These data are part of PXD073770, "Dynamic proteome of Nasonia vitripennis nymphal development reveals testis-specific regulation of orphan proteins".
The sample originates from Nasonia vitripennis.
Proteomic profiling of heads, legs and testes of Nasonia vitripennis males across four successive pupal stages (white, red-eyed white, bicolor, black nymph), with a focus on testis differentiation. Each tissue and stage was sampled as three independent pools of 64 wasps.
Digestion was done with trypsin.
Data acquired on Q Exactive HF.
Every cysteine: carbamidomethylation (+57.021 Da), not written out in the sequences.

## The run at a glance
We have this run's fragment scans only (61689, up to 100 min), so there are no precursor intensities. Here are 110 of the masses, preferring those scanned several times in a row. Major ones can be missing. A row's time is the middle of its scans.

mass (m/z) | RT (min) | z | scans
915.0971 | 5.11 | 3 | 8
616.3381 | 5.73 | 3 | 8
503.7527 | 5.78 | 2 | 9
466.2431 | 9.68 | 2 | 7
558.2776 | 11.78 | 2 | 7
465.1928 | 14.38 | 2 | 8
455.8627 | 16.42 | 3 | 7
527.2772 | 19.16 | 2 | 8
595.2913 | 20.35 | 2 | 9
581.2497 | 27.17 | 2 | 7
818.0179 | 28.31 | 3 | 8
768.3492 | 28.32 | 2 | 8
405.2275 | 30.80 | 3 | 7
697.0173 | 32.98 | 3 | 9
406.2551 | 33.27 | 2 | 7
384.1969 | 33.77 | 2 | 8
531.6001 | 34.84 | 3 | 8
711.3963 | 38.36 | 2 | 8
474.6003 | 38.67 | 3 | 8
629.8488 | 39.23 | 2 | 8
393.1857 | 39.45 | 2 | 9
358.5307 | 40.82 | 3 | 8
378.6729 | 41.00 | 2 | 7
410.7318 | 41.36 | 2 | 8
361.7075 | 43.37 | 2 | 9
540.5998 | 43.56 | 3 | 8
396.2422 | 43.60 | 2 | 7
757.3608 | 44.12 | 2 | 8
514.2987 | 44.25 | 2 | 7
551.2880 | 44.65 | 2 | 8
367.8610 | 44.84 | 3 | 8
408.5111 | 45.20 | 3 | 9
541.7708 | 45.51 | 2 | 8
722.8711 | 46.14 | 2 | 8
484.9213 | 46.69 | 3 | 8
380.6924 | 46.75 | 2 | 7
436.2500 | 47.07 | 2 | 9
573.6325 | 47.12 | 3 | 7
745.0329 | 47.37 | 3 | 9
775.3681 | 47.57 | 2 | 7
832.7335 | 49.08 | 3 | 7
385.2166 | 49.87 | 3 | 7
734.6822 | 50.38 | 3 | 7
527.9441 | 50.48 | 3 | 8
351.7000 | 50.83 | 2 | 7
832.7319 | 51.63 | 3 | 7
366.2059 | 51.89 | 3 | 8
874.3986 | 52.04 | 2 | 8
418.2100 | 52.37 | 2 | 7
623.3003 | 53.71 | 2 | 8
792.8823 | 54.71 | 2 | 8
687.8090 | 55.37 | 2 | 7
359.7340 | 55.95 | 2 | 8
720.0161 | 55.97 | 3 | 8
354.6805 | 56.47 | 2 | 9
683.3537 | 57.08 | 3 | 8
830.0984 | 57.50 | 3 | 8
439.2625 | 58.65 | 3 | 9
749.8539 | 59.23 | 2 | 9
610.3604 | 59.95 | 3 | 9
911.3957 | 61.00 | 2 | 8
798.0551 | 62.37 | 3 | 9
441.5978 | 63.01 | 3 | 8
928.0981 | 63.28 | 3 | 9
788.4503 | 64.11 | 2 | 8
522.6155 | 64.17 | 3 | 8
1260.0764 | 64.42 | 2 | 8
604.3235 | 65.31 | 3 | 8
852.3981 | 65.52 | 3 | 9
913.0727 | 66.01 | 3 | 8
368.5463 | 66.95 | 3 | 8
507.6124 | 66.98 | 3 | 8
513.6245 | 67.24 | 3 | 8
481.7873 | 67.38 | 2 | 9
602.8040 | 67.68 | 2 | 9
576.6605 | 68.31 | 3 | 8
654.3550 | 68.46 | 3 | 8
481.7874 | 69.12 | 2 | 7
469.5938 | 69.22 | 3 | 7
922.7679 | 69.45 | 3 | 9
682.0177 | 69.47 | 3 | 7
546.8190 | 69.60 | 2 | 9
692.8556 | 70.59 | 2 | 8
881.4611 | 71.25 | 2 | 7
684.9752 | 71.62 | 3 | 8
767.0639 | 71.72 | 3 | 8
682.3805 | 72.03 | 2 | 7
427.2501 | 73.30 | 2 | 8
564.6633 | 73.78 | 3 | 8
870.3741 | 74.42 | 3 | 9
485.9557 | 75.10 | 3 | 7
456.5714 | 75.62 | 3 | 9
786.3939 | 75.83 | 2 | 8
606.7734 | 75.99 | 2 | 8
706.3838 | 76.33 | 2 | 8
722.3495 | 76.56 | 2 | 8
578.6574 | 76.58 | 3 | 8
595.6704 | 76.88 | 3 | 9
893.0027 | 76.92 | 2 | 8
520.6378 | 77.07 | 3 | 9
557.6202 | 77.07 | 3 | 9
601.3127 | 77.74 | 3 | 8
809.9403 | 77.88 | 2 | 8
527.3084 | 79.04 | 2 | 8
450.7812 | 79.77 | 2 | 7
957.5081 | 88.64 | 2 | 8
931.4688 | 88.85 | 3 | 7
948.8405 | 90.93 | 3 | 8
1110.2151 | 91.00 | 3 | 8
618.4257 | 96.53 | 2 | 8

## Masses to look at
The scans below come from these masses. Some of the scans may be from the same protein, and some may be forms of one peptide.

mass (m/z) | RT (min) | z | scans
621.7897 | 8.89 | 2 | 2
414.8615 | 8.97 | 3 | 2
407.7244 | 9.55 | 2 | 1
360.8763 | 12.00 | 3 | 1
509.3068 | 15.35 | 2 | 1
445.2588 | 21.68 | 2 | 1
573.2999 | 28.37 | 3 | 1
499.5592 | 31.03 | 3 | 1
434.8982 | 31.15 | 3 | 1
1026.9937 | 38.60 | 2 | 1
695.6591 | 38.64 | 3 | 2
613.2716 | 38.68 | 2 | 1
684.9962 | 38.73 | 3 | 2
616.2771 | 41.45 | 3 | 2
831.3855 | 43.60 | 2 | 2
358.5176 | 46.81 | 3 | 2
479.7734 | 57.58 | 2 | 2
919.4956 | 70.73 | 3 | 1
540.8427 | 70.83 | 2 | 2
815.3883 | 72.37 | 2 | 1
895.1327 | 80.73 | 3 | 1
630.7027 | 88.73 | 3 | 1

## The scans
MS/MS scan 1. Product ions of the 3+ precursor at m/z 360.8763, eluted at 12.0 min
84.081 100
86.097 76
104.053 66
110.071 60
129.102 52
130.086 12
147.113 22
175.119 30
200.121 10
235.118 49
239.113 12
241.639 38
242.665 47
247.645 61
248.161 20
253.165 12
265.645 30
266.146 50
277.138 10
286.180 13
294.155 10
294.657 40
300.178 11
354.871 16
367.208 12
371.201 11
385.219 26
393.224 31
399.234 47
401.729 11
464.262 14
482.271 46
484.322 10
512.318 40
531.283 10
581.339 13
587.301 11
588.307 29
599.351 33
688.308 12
Annotation: 147.113 (y1 +K) | 248.161 (y2 +T) | 385.219 (y3 +H) | 482.271 (y4 +P) | 241.639 (y4(2+)) | 399.234 (b3 +LRE) | 200.121 (b3(2+)) | 512.318 (b4 +L) | 599.351 (b5 +S) | 300.178 (b5(2+)) | 129.102 (y1-18) | 130.086 (y1-17) | 367.208 (y3-18) | 464.262 (y4-18) | 253.165 (b2-17) | 581.339 (b5-18) | 484.322 (a4) | 354.871 (precursor-18(3+)) | 235.118 (internal PH) | 239.113 (internal HT) | 84.081 (imm K-17) | 86.097 (imm L/I) | 110.071 (imm H)
Interpretation: LRELSPHTK (confident)
Source protein: Cystathionine beta-synthase (100115316, A0A7M7GAW2)

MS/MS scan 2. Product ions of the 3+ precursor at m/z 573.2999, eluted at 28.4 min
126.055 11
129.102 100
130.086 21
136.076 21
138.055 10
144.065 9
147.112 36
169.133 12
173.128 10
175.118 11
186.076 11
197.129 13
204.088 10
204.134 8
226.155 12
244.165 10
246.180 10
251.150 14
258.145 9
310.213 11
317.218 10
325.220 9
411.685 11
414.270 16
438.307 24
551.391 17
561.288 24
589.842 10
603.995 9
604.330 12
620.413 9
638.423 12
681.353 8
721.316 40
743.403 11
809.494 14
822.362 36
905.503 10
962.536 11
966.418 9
Annotation: 147.112 (y1 +K) | 246.180 (y2 +V) | 317.218 (y3 +A) | 561.288 (y5 +DE) | 721.316 (y6 +C) | 822.362 (y7 +T) | 411.685 (y7(2+)) | 966.418 (y9 +GS) | 226.155 (b2 +KP) | 325.220 (b3 +V) | 438.307 (b4 +I) | 551.391 (b5 +L) | 638.423 (b6 +S) | 809.494 (b8 +NG) | 129.102 (y1-18) | 130.086 (y1-17) | 620.413 (b6-18) | 169.133 (internal PV-28) | 197.129 (internal PV) | 310.213 (internal PVI)
Interpretation: KPVILSNGSTCDEAVK (confident)
Source protein: Cystathionine beta-synthase (100115316, A0A7M7GAW2)

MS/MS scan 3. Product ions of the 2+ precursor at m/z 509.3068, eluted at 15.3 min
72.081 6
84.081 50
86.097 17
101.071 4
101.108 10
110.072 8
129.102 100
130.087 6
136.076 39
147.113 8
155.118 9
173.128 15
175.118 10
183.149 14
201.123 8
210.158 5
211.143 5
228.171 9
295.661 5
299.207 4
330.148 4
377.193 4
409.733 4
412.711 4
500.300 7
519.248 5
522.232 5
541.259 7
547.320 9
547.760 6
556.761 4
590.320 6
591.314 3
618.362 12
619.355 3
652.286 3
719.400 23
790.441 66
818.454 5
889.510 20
Annotation: 175.118 (y1 +R) | 547.320 (y5) | 618.362 (y6 +A) | 719.400 (y7 +T) | 790.441 (y8 +A) | 889.510 (y9 +V) | 228.171 (b2 +KV) | 299.207 (b3 +A) | 210.158 (b2-18) | 211.143 (b2-17) | 101.108 (a1) | 500.300 (precursor-18(2+)) | 72.081 (imm V) | 84.081 (imm K-17) | 86.097 (imm L/I)
Interpretation: KVATATTLGR (confident)
Source protein: Cystathionine beta-synthase (100115316, A0A7M7GAW2)

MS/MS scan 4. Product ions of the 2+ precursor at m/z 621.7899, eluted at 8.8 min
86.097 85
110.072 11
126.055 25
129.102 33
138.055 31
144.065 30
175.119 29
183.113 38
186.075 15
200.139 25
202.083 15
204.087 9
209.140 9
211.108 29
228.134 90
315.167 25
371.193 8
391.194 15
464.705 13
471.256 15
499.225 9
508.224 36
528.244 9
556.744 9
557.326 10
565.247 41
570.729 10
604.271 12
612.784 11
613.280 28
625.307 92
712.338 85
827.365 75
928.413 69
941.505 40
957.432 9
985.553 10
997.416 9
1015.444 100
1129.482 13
Annotation: 175.119 (y1 +R) | 391.194 (y3 +TD) | 625.307 (y5 +PH) | 712.338 (y6 +S) | 827.365 (y7 +D) | 928.413 (y8 +T) | 464.705 (y8(2+)) | 1015.444 (y9 +S) | 508.224 (y9(2+)) | 1129.482 (y10 +N) | 565.247 (y10(2+)) | 228.134 (b2 +LN) | 315.167 (b3 +S) | 499.225 (y9-18(2+)) | 211.108 (b2-17) | 200.139 (a2) | 612.784 (precursor-18(2+)) | 613.280 (precursor-17(2+)) | 202.083 (internal NS) | 86.097 (imm L/I) | 110.072 (imm H)
Interpretation: LNSTDSPHTDR (confident)
Source protein: Cystathionine beta-synthase (100115316, A0A7M7GAW2)

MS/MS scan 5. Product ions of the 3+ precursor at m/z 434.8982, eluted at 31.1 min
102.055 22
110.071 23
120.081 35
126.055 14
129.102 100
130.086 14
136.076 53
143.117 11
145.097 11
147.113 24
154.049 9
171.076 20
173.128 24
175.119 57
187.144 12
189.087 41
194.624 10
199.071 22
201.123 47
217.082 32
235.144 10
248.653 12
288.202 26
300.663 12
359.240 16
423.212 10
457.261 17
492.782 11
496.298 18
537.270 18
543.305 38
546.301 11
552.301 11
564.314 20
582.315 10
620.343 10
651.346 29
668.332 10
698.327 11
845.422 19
Annotation: 175.119 (y1 +R) | 359.240 (y3 +LA) | 496.298 (y4 +H) | 248.653 (y4(2+)) | 845.422 (y7 +DSF) | 423.212 (y7(2+)) | 537.270 (y9(2+) +DI) | 110.071 (imm H) | 120.081 (imm F)
Interpretation: TKDIDSFHLAR (confident)
Source protein: Cystathionine beta-synthase (100115316, A0A7M7GAW2)

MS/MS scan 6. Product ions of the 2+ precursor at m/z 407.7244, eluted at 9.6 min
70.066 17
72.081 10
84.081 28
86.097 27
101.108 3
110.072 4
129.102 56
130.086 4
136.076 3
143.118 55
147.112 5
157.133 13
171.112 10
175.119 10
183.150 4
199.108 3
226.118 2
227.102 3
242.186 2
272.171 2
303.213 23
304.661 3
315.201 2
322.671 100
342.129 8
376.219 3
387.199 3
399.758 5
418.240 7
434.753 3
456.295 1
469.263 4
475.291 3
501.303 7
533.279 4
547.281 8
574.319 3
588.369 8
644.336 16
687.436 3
Annotation: 175.119 (y1 +R) | 303.213 (y2 +K) | 418.240 (y3 +D) | 547.281 (y4 +E) | 644.336 (y5 +P) | 322.671 (y5(2+)) | 171.112 (b2 +GL) | 143.118 (a2) | 199.108 (internal PE-28) | 227.102 (internal PE) | 342.129 (internal PED) | 70.066 (imm P) | 84.081 (imm K-17) | 86.097 (imm L/I) | 101.108 (imm K)
Interpretation: GLPEDKR (confident)
Source protein: Cystathionine beta-synthase (100115316, A0A7M7GAW2)

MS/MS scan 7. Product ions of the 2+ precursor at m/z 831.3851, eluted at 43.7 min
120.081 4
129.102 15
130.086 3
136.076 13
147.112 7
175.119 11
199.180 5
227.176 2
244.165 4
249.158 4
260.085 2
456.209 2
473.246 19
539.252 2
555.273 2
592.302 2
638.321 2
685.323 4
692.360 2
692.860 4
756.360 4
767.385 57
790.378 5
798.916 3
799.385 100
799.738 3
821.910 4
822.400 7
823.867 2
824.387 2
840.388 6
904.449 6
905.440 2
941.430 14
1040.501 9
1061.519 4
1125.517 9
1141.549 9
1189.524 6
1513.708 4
Annotation: 175.119 (y1 +R) | 473.246 (y4 +NPS) | 685.323 (y6 +PD) | 1189.524 (b9) | 824.387 (y7-17) | 1125.517 (b9-64) | 799.385 (precursor-64(2+))
Interpretation: [+42.0106]-M[+15.9949]EM[+15.9949]ELIRPDNPSR (probable)
Source protein: Cystathionine beta-synthase (100115316, A0A7M7GAW2)

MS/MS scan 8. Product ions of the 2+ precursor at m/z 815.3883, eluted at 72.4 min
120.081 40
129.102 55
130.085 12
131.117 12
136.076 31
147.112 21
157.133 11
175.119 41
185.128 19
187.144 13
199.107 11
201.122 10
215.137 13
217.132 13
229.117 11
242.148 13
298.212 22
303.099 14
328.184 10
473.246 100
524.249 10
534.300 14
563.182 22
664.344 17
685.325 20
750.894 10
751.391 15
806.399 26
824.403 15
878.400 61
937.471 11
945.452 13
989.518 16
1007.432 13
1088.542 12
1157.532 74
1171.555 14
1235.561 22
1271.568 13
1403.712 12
Relative to scan 7, this peptide measures about 31.99 Da lighter. Shared peaks include scan 7's y1, y4 and y6. Moved by the same mass: scan 7's b9 to 1157.532.
Annotation: 175.119 (y1 +R) | 473.246 (y4 +NPS) | 685.325 (y6 +PD) | 534.300 (y9(2+) +LIR) | 664.344 (y11(2+) +ME) | 303.099 (b2 +[+42.0106]-ME) | 563.182 (b4 +ME) | 945.452 (b7 +LIR) | 1157.532 (b9 +PD) | 1271.568 (b10 +N) | 824.403 (y7-17)
Interpretation: [+42.0106]-MEMELIRPDNPSR (confident)
Source protein: Cystathionine beta-synthase (100115316, A0A7M7GAW2)

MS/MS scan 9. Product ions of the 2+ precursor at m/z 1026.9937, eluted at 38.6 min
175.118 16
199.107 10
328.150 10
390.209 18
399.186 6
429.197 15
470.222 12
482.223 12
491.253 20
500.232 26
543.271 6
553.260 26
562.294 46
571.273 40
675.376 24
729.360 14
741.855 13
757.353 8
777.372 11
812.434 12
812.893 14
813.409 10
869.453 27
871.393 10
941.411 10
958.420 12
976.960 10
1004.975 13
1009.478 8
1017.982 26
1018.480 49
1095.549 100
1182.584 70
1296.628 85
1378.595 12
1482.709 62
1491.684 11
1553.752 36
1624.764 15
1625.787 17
Annotation: 175.118 (y1 +R) | 390.209 (y3 +SQ) | 491.253 (y4 +T) | 562.294 (y5 +A) | 675.376 (y6 +I) | 812.434 (y7 +H) | 869.453 (y8 +G) | 1095.549 (y10 +PE) | 1182.584 (y11 +S) | 1296.628 (y12 +N) | 1482.709 (y13 +W) | 741.855 (y13(2+)) | 1553.752 (y14 +A) | 777.372 (y14(2+)) | 1624.764 (y15 +A) | 812.893 (y15(2+)) | 199.107 (b2 +TP) | 429.197 (b4 +TE) | 500.232 (b5 +A) | 571.273 (b6 +A) | 757.353 (b7 +W) | 871.393 (b8 +N) | 958.420 (b9 +S) | 1378.595 (b13) | 1491.684 (b14 +I) | 482.223 (b5-18) | 553.260 (b6-18) | 941.411 (b9-17) | 729.360 (a7) | 1017.982 (precursor-18(2+)) | 1018.480 (precursor-17(2+)) | 328.150 (internal PTE) | 399.186 (internal PTEA) | 470.222 (internal PTEAA)
Interpretation: TPTEAAWNSPEGHIATSQR (confident)
Source protein: Cystathionine beta-synthase (100115316, A0A7M7GAW2)

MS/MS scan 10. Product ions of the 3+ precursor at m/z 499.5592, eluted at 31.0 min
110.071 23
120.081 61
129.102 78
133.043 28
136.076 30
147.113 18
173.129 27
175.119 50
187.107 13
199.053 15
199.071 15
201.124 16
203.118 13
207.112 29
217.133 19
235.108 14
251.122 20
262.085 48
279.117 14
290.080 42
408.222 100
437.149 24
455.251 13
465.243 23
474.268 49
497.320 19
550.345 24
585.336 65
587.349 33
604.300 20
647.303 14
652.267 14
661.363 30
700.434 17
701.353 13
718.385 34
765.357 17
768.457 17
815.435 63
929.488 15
Annotation: 175.119 (y1 +R) | 661.363 (y6) | 718.385 (y7 +G) | 815.435 (y8 +P) | 408.222 (y8(2+)) | 929.488 (y9 +N) | 465.243 (y9(2+)) | 604.300 (y11(2+) +FM) | 290.080 (b2 +CE) | 437.149 (b3 +F) | 701.353 (y7-17) | 133.043 (a1) | 262.085 (a2) | 187.107 (internal SV) | 251.122 (internal FM-28) | 279.117 (internal FM) | 120.081 (imm F)
Interpretation: CEFMNPGGSVKDR (confident)
Source protein: Cystathionine beta-synthase (100115316, A0A7M7GAW2)

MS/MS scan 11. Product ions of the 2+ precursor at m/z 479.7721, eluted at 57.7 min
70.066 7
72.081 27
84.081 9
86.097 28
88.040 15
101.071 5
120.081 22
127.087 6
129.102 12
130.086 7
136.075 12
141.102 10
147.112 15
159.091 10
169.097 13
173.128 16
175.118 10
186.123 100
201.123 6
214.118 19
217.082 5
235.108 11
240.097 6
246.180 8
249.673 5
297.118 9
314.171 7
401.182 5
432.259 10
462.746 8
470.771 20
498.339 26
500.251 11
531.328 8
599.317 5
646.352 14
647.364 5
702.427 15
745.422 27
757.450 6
Annotation: 147.112 (y1 +K) | 246.180 (y2 +V) | 432.259 (y3 +W) | 531.328 (y4 +V) | 646.352 (y5 +D) | 745.422 (y6 +V) | 214.118 (b2 +NV) | 129.102 (y1-18) | 130.086 (y1-17) | 186.123 (a2) | 314.171 (internal VVD) | 401.182 (internal DVW) | 500.251 (internal VDVW) | 72.081 (imm V) | 84.081 (imm K-17) | 88.040 (imm D) | 159.091 (imm W)
Interpretation: NVVDVWVK (confident)
Source protein: Cystathionine beta-synthase (100115316, A0A7M7GAW2)

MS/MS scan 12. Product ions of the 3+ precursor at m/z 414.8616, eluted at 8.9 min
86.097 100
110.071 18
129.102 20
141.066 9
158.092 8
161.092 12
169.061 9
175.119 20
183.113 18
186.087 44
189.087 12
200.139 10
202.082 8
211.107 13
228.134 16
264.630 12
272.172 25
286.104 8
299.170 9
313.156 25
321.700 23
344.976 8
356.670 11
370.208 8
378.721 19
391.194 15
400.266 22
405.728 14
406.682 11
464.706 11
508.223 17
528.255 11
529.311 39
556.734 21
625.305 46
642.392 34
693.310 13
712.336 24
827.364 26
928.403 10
The same neutral mass as scan 4, in a different charge state and at about the same time. Shared peaks include scan 4's y1, y3, y5, y6, y7, y8, y8(2+) and y9(2+).
Annotation: 175.119 (y1 +R) | 391.194 (y3 +TD) | 528.255 (y4 +H) | 264.630 (y4(2+)) | 625.305 (y5 +P) | 313.156 (y5(2+)) | 712.336 (y6 +S) | 356.670 (y6(2+)) | 827.364 (y7 +D) | 928.403 (y8 +T) | 464.706 (y8(2+)) | 508.223 (y9(2+) +S) | 228.134 (b2 +LN) | 158.092 (y1-17) | 556.734 (y10-17(2+)) | 211.107 (b2-17) | 200.139 (a2) | 161.092 (internal ST-28) | 189.087 (internal ST) | 202.082 (internal NS) | 86.097 (imm L/I) | 110.071 (imm H)
Interpretation: LNSTDSPHTDR (confident)
Source protein: Cystathionine beta-synthase (100115316, A0A7M7GAW2)
Probably co-isolated: ANLEKPR, charge 2, m/z 414.24; its peaks: 186.087 (b2) | 272.172 (y2) | 299.170 (b3) | 400.266 (y3) | 529.311 (y4) | 642.392 (y5)

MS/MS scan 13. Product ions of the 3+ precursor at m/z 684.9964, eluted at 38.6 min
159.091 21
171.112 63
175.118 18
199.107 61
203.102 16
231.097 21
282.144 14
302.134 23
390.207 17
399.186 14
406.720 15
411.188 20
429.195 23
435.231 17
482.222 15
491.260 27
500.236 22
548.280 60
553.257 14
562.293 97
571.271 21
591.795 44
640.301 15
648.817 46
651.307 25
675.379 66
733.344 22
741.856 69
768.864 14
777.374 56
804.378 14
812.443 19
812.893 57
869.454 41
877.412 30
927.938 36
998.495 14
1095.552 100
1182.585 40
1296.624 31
Same neutral mass as scan 9, in a different charge state and at about the same time. The peaks in common include that scan's y7, y8, y10, y11, y12, y13(2+), y14(2+) and y15(2+).
Annotation: 175.118 (y1 +R) | 390.207 (y3 +SQ) | 491.260 (y4 +T) | 562.293 (y5 +A) | 675.379 (y6 +I) | 812.443 (y7 +H) | 406.720 (y7(2+)) | 869.454 (y8 +G) | 435.231 (y8(2+)) | 998.495 (y9 +E) | 1095.552 (y10 +P) | 548.280 (y10(2+)) | 1182.585 (y11 +S) | 591.795 (y11(2+)) | 1296.624 (y12 +N) | 648.817 (y12(2+)) | 741.856 (y13(2+) +W) | 777.374 (y14(2+) +A) | 812.893 (y15(2+) +A) | 877.412 (y16(2+) +E) | 927.938 (y17(2+) +T) | 651.307 (y18(3+) +P) | 199.107 (b2 +TP) | 429.195 (b4 +TE) | 500.236 (b5 +A) | 571.271 (b6 +A) | 640.301 (y12-17(2+)) | 733.344 (y13-17(2+)) | 768.864 (y14-17(2+)) | 804.378 (y15-17(2+)) | 282.144 (b3-18) | 411.188 (b4-18) | 482.222 (b5-18) | 553.257 (b6-18) | 171.112 (a2) | 203.102 (internal TE-28) | 231.097 (internal TE) | 302.134 (internal TEA) | 399.186 (internal PTEA) | 159.091 (imm W)
Interpretation: TPTEAAWNSPEGHIATSQR (confident)
Source protein: Cystathionine beta-synthase (100115316, A0A7M7GAW2)

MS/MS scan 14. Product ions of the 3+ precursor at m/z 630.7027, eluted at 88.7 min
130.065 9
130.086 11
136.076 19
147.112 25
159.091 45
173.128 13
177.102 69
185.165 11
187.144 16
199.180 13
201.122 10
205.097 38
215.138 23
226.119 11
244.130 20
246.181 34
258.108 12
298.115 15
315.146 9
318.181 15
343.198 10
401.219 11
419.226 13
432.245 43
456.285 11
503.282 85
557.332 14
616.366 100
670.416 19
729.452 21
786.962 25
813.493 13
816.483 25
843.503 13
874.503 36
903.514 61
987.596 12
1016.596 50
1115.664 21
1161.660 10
Annotation: 147.112 (y1 +K) | 246.181 (y2 +V) | 432.245 (y4 +GE) | 503.282 (y5 +A) | 616.366 (y6 +I) | 729.452 (y7 +L) | 816.483 (y8 +S) | 903.514 (y9 +S) | 1016.596 (y10 +L) | 1115.664 (y11 +V) | 786.962 (y15(2+)) | 843.503 (y16(2+) +I) | 205.097 (b2 +GF) | 318.181 (b3 +I) | 419.226 (b4 +T) | 874.503 (b8) | 987.596 (b9 +L) | 1161.660 (b11 +SS) | 130.086 (y1-17) | 401.219 (b4-18) | 177.102 (a2) | 173.128 (internal LS-28) | 187.144 (internal IT-28) | 201.122 (internal LS) | 215.138 (internal IT) | 244.130 (internal DK) | 258.108 (internal AGE) | 343.198 (internal DKV) | 456.285 (internal LDKV)
Interpretation: GFITLDKVLSSLIAGEVK (confident)
Source protein: Cystathionine beta-synthase (100115316, A0A7M7GAW2)

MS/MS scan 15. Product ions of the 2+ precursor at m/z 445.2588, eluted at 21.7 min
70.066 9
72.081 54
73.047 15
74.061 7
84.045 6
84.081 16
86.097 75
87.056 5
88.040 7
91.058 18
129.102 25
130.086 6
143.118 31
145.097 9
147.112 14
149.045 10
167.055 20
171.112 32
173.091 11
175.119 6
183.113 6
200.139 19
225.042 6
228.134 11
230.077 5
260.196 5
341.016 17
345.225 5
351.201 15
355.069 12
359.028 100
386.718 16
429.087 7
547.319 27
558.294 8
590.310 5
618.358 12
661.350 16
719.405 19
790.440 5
Relative to scan 3, this peptide measures about 128.10 Da lighter. Recurring here: scan 3's y1, y5, y6, y7 and y8. Moved by the same mass: that scan's b3 to 171.112 (b2 here).
Annotation: 175.119 (y1 +R) | 345.225 (y3 +LG) | 547.319 (y5 +TT) | 618.358 (y6 +A) | 719.405 (y7 +T) | 790.440 (y8 +A) | 171.112 (b2 +VA) | 351.201 (y7-18(2+)) | 386.718 (y8-18(2+)) | 143.118 (a2) | 145.097 (internal AT-28) | 173.091 (internal AT) | 72.081 (imm V) | 74.061 (imm T) | 86.097 (imm L/I)
Interpretation: VATATTLGR (confident)
Source protein: Cystathionine beta-synthase (100115316, A0A7M7GAW2)

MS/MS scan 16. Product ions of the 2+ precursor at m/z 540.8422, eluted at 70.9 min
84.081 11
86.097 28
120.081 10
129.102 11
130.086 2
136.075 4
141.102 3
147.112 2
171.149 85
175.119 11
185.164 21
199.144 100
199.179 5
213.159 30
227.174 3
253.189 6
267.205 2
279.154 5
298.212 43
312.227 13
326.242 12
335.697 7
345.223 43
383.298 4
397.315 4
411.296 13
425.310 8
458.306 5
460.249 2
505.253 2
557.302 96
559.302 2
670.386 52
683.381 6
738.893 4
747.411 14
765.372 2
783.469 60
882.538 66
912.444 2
Annotation: 175.119 (y1 +R) | 345.223 (y3 +GI) | 460.249 (y4 +D) | 557.302 (y5 +P) | 279.154 (y5(2+)) | 670.386 (y6 +L) | 335.697 (y6(2+)) | 783.469 (y7 +L) | 882.538 (y8 +V) | 199.144 (b2 +VV) | 298.212 (b3 +V) | 411.296 (b4 +L) | 171.149 (a2) | 383.298 (a4) | 185.164 (internal VL-28) | 199.179 (internal LL-28) | 213.159 (internal VL) | 227.174 (internal LL) | 312.227 (internal VVL) | 326.242 (internal VLL) | 425.310 (internal VVLL) | 86.097 (imm L/I)
Interpretation: VVVLLPDGIR (confident)
Source protein: Cystathionine beta-synthase (100115316, A0A7M7GAW2)

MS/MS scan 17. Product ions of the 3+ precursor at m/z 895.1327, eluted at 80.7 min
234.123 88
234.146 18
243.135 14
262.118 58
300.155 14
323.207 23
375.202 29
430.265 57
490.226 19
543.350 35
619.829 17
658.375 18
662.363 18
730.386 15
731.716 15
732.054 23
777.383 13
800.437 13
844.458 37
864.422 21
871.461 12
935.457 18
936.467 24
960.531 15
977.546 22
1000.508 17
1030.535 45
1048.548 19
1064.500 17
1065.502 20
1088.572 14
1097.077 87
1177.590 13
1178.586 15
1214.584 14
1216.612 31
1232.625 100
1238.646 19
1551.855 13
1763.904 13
Annotation: 234.146 (y2 +SK) | 430.265 (y4 +PV) | 543.350 (y5 +L) | 658.375 (y6 +D) | 844.458 (y7 +W) | 1030.535 (y8 +W) | 1216.612 (y9 +W) | 1048.548 (y17(2+)) | 1097.077 (y18(2+) +P) | 262.118 (b2 +NF) | 375.202 (b3 +L) | 490.226 (b4 +D) | 1088.572 (y18-17(2+)) | 234.123 (a2) | 323.207 (internal PPK)
Interpretation: NFLDPPKPVESNKWWWDLPVSK with an M+1 precursor (confident)
Source protein: Cystathionine beta-synthase (100115316, A0A7M7GAW2)

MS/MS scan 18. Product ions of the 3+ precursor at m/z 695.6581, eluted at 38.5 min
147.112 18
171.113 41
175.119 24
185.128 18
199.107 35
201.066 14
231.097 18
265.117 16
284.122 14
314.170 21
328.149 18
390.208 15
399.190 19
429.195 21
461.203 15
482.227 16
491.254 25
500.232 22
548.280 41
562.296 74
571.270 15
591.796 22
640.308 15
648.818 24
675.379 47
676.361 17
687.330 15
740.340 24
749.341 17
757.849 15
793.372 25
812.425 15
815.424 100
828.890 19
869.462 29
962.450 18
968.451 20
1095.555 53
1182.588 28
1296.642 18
Against scan 9, the neutral mass is about 31.98 Da heavier. Recurring here: scan 9's y4, y5, y6, y7, y8, y10, y11 and y12. Shifted by that mass, divided by the ion's charge: scan 9's y13(2+) to 757.849, y14(2+) to 793.372, y15(2+) to 828.890.
Annotation: 175.119 (y1 +R) | 390.208 (y3 +SQ) | 491.254 (y4 +T) | 562.296 (y5 +A) | 675.379 (y6 +I) | 812.425 (y7 +H) | 869.462 (y8 +G) | 1095.555 (y10 +PE) | 548.280 (y10(2+)) | 1182.588 (y11 +S) | 591.796 (y11(2+)) | 1296.642 (y12 +N) | 648.818 (y12(2+)) | 757.849 (y13(2+) +W[+31.9898]) | 793.372 (y14(2+) +A) | 828.890 (y15(2+) +A) | 199.107 (b2 +TP) | 429.195 (b4 +TE) | 500.232 (b5 +A) | 571.270 (b6 +A) | 640.308 (y12-17(2+)) | 749.341 (y13-17(2+)) | 482.227 (b5-18) | 171.113 (a2) | 185.128 (internal IA) | 231.097 (internal TE) | 284.122 (internal PEG) | 328.149 (internal PTE)
Interpretation: TPTEAAW[+31.9898]NSPEGHIATSQR (probable)
Source protein: Cystathionine beta-synthase (100115316, A0A7M7GAW2)

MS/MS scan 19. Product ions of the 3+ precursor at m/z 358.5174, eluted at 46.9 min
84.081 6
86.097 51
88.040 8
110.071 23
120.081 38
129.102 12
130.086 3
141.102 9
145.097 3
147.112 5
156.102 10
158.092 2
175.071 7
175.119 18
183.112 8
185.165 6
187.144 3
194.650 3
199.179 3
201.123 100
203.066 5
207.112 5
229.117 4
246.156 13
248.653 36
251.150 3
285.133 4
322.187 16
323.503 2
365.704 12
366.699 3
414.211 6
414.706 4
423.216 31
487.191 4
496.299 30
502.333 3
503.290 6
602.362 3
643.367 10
Relative to scan 5, the neutral mass is about 229.14 Da lighter. Recurring here: scan 5's y1, y4, y4(2+) and y7(2+).
Annotation: 175.119 (y1 +R) | 246.156 (y2 +A) | 496.299 (y4 +HL) | 248.653 (y4(2+)) | 643.367 (y5 +F) | 322.187 (y5(2+)) | 365.704 (y6(2+) +S) | 423.216 (y7(2+) +D) | 229.117 (b2 +DI) | 158.092 (y1-17) | 414.211 (y7-18(2+)) | 414.706 (y7-17(2+)) | 88.040 (a1) | 201.123 (a2) | 175.071 (internal DS-28) | 203.066 (internal DS) | 251.150 (internal HL) | 285.133 (internal FH) | 487.191 (internal DSFH) | 86.097 (imm L/I) | 110.071 (imm H) | 120.081 (imm F)
Interpretation: DIDSFHLAR (confident)
Source protein: Cystathionine beta-synthase (100115316, A0A7M7GAW2)

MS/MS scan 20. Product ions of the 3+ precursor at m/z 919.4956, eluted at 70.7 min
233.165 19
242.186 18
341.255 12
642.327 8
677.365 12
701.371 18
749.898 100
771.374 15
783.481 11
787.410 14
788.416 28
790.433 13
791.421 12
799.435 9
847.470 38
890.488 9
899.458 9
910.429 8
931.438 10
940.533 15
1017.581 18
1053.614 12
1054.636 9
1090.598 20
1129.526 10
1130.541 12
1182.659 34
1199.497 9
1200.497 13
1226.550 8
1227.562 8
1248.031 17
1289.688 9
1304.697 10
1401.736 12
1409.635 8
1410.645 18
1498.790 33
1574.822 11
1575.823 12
Annotation: 677.365 (y7) | 847.470 (y9 +GL) | 1017.581 (y11 +GI) | 1289.688 (y14 +GNT) | 1574.822 (y17 +PTS) | 940.533 (b9) | 1053.614 (b10 +I) | 1182.659 (b11 +E) | 642.327 (internal PGCTLI) | 1575.823 (y17 M+1)
Interpretation: GILKPGCTLIEPTSGNTGIGLAM[+15.9949]AAAVK (probable)
Source protein: Cystathionine beta-synthase (100115316, A0A7M7GAW2)

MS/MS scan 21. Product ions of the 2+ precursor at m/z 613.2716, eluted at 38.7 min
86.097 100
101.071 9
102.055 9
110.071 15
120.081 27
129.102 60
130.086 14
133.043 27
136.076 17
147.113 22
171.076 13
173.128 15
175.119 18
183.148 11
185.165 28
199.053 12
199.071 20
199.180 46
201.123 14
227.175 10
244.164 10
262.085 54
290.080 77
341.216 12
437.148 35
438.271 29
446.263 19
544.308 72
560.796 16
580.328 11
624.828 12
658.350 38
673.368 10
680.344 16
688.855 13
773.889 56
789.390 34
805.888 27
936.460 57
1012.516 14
Relative to scan 10, the neutral mass is about 271.13 Da lighter. Recurring here: scan 10's b2 and b3. Moved by the same mass: scan 10's y8 to 544.308 (y6 here), y9 to 658.350 (y7 here).
Annotation: 147.113 (y1 +K) | 544.308 (y6) | 658.350 (y7 +N) | 789.390 (y8 +M) | 936.460 (y9 +F) | 290.080 (b2 +CE) | 437.148 (b3 +F) | 129.102 (y1-18) | 130.086 (y1-17) | 133.043 (a1) | 262.085 (a2) | 102.055 (imm E) | 120.081 (imm F)
Interpretation: CEFMNPGGSVK (confident)
Source protein: Cystathionine beta-synthase (100115316, A0A7M7GAW2)

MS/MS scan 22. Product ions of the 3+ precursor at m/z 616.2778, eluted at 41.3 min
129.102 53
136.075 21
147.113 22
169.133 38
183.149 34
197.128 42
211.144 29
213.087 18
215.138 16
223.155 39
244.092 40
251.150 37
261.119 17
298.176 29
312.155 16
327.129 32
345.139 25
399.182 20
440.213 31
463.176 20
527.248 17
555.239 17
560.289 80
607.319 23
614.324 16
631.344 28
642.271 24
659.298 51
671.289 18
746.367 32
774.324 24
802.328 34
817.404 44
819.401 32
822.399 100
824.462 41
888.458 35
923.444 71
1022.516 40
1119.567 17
Annotation: 147.113 (y1 +K) | 631.344 (y6) | 746.367 (y7 +D) | 817.404 (y8 +A) | 671.289 (b6) | 802.328 (b7 +M) | 129.102 (y1-18)
Interpretation: NGSFHQMPMADAEGNIK (probable)
Source protein: Cystathionine beta-synthase (100115316, A0A7M7GAW2)

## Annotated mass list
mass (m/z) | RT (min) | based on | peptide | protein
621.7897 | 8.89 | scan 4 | LNSTDSPHTDR | Cystathionine beta-synthase (A0A7M7GAW2)
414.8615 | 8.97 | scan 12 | LNSTDSPHTDR | Cystathionine beta-synthase (A0A7M7GAW2)
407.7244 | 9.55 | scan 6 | GLPEDKR | Cystathionine beta-synthase (A0A7M7GAW2)
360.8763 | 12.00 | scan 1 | LRELSPHTK | Cystathionine beta-synthase (A0A7M7GAW2)
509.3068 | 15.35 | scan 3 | KVATATTLGR | Cystathionine beta-synthase (A0A7M7GAW2)
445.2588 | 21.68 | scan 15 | VATATTLGR | Cystathionine beta-synthase (A0A7M7GAW2)
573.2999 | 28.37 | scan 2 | KPVILSNGSTCDEAVK | Cystathionine beta-synthase (A0A7M7GAW2)
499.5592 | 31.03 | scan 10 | CEFMNPGGSVKDR | Cystathionine beta-synthase (A0A7M7GAW2)
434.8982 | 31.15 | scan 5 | TKDIDSFHLAR | Cystathionine beta-synthase (A0A7M7GAW2)
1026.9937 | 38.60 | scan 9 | TPTEAAWNSPEGHIATSQR | Cystathionine beta-synthase (A0A7M7GAW2)
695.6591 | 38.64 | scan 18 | TPTEAAW[+31.9898]NSPEGHIATSQR | Cystathionine beta-synthase (A0A7M7GAW2)
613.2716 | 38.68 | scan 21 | CEFMNPGGSVK | Cystathionine beta-synthase (A0A7M7GAW2)
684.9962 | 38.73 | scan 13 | TPTEAAWNSPEGHIATSQR | Cystathionine beta-synthase (A0A7M7GAW2)
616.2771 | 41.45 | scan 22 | NGSFHQMPMADAEGNIK | Cystathionine beta-synthase (A0A7M7GAW2)
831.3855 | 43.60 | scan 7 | [+42.0106]-M[+15.9949]EM[+15.9949]ELIRPDNPSR | Cystathionine beta-synthase (A0A7M7GAW2)
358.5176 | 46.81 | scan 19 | DIDSFHLAR | Cystathionine beta-synthase (A0A7M7GAW2)
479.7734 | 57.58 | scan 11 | NVVDVWVK | Cystathionine beta-synthase (A0A7M7GAW2)
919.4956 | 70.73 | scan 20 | GILKPGCTLIEPTSGNTGIGLAM[+15.9949]AAAVK | Cystathionine beta-synthase (A0A7M7GAW2)
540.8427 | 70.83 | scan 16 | VVVLLPDGIR | Cystathionine beta-synthase (A0A7M7GAW2)
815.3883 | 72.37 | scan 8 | [+42.0106]-MEMELIRPDNPSR | Cystathionine beta-synthase (A0A7M7GAW2)
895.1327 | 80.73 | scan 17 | NFLDPPKPVESNKWWWDLPVSK with an M+1 precursor | Cystathionine beta-synthase (A0A7M7GAW2)
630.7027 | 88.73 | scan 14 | GFITLDKVLSSLIAGEVK | Cystathionine beta-synthase (A0A7M7GAW2)

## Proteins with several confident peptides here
- Scans 1, 2, 3, 4, 5, 6, 7, 8, 9, 10, 11, 12, 13, 14, 15, 16, 17, 18, 19, 20, 21 and 22: 18 peptides of Cystathionine beta-synthase (100115316, A0A7M7GAW2). These scans cover residues 1-13, 18-28, 70-82, 95-122, 152-170, 229-237, 279-297, 324-340, 356-377, 382-397, 401-435 and 450-459 of its 499 residues.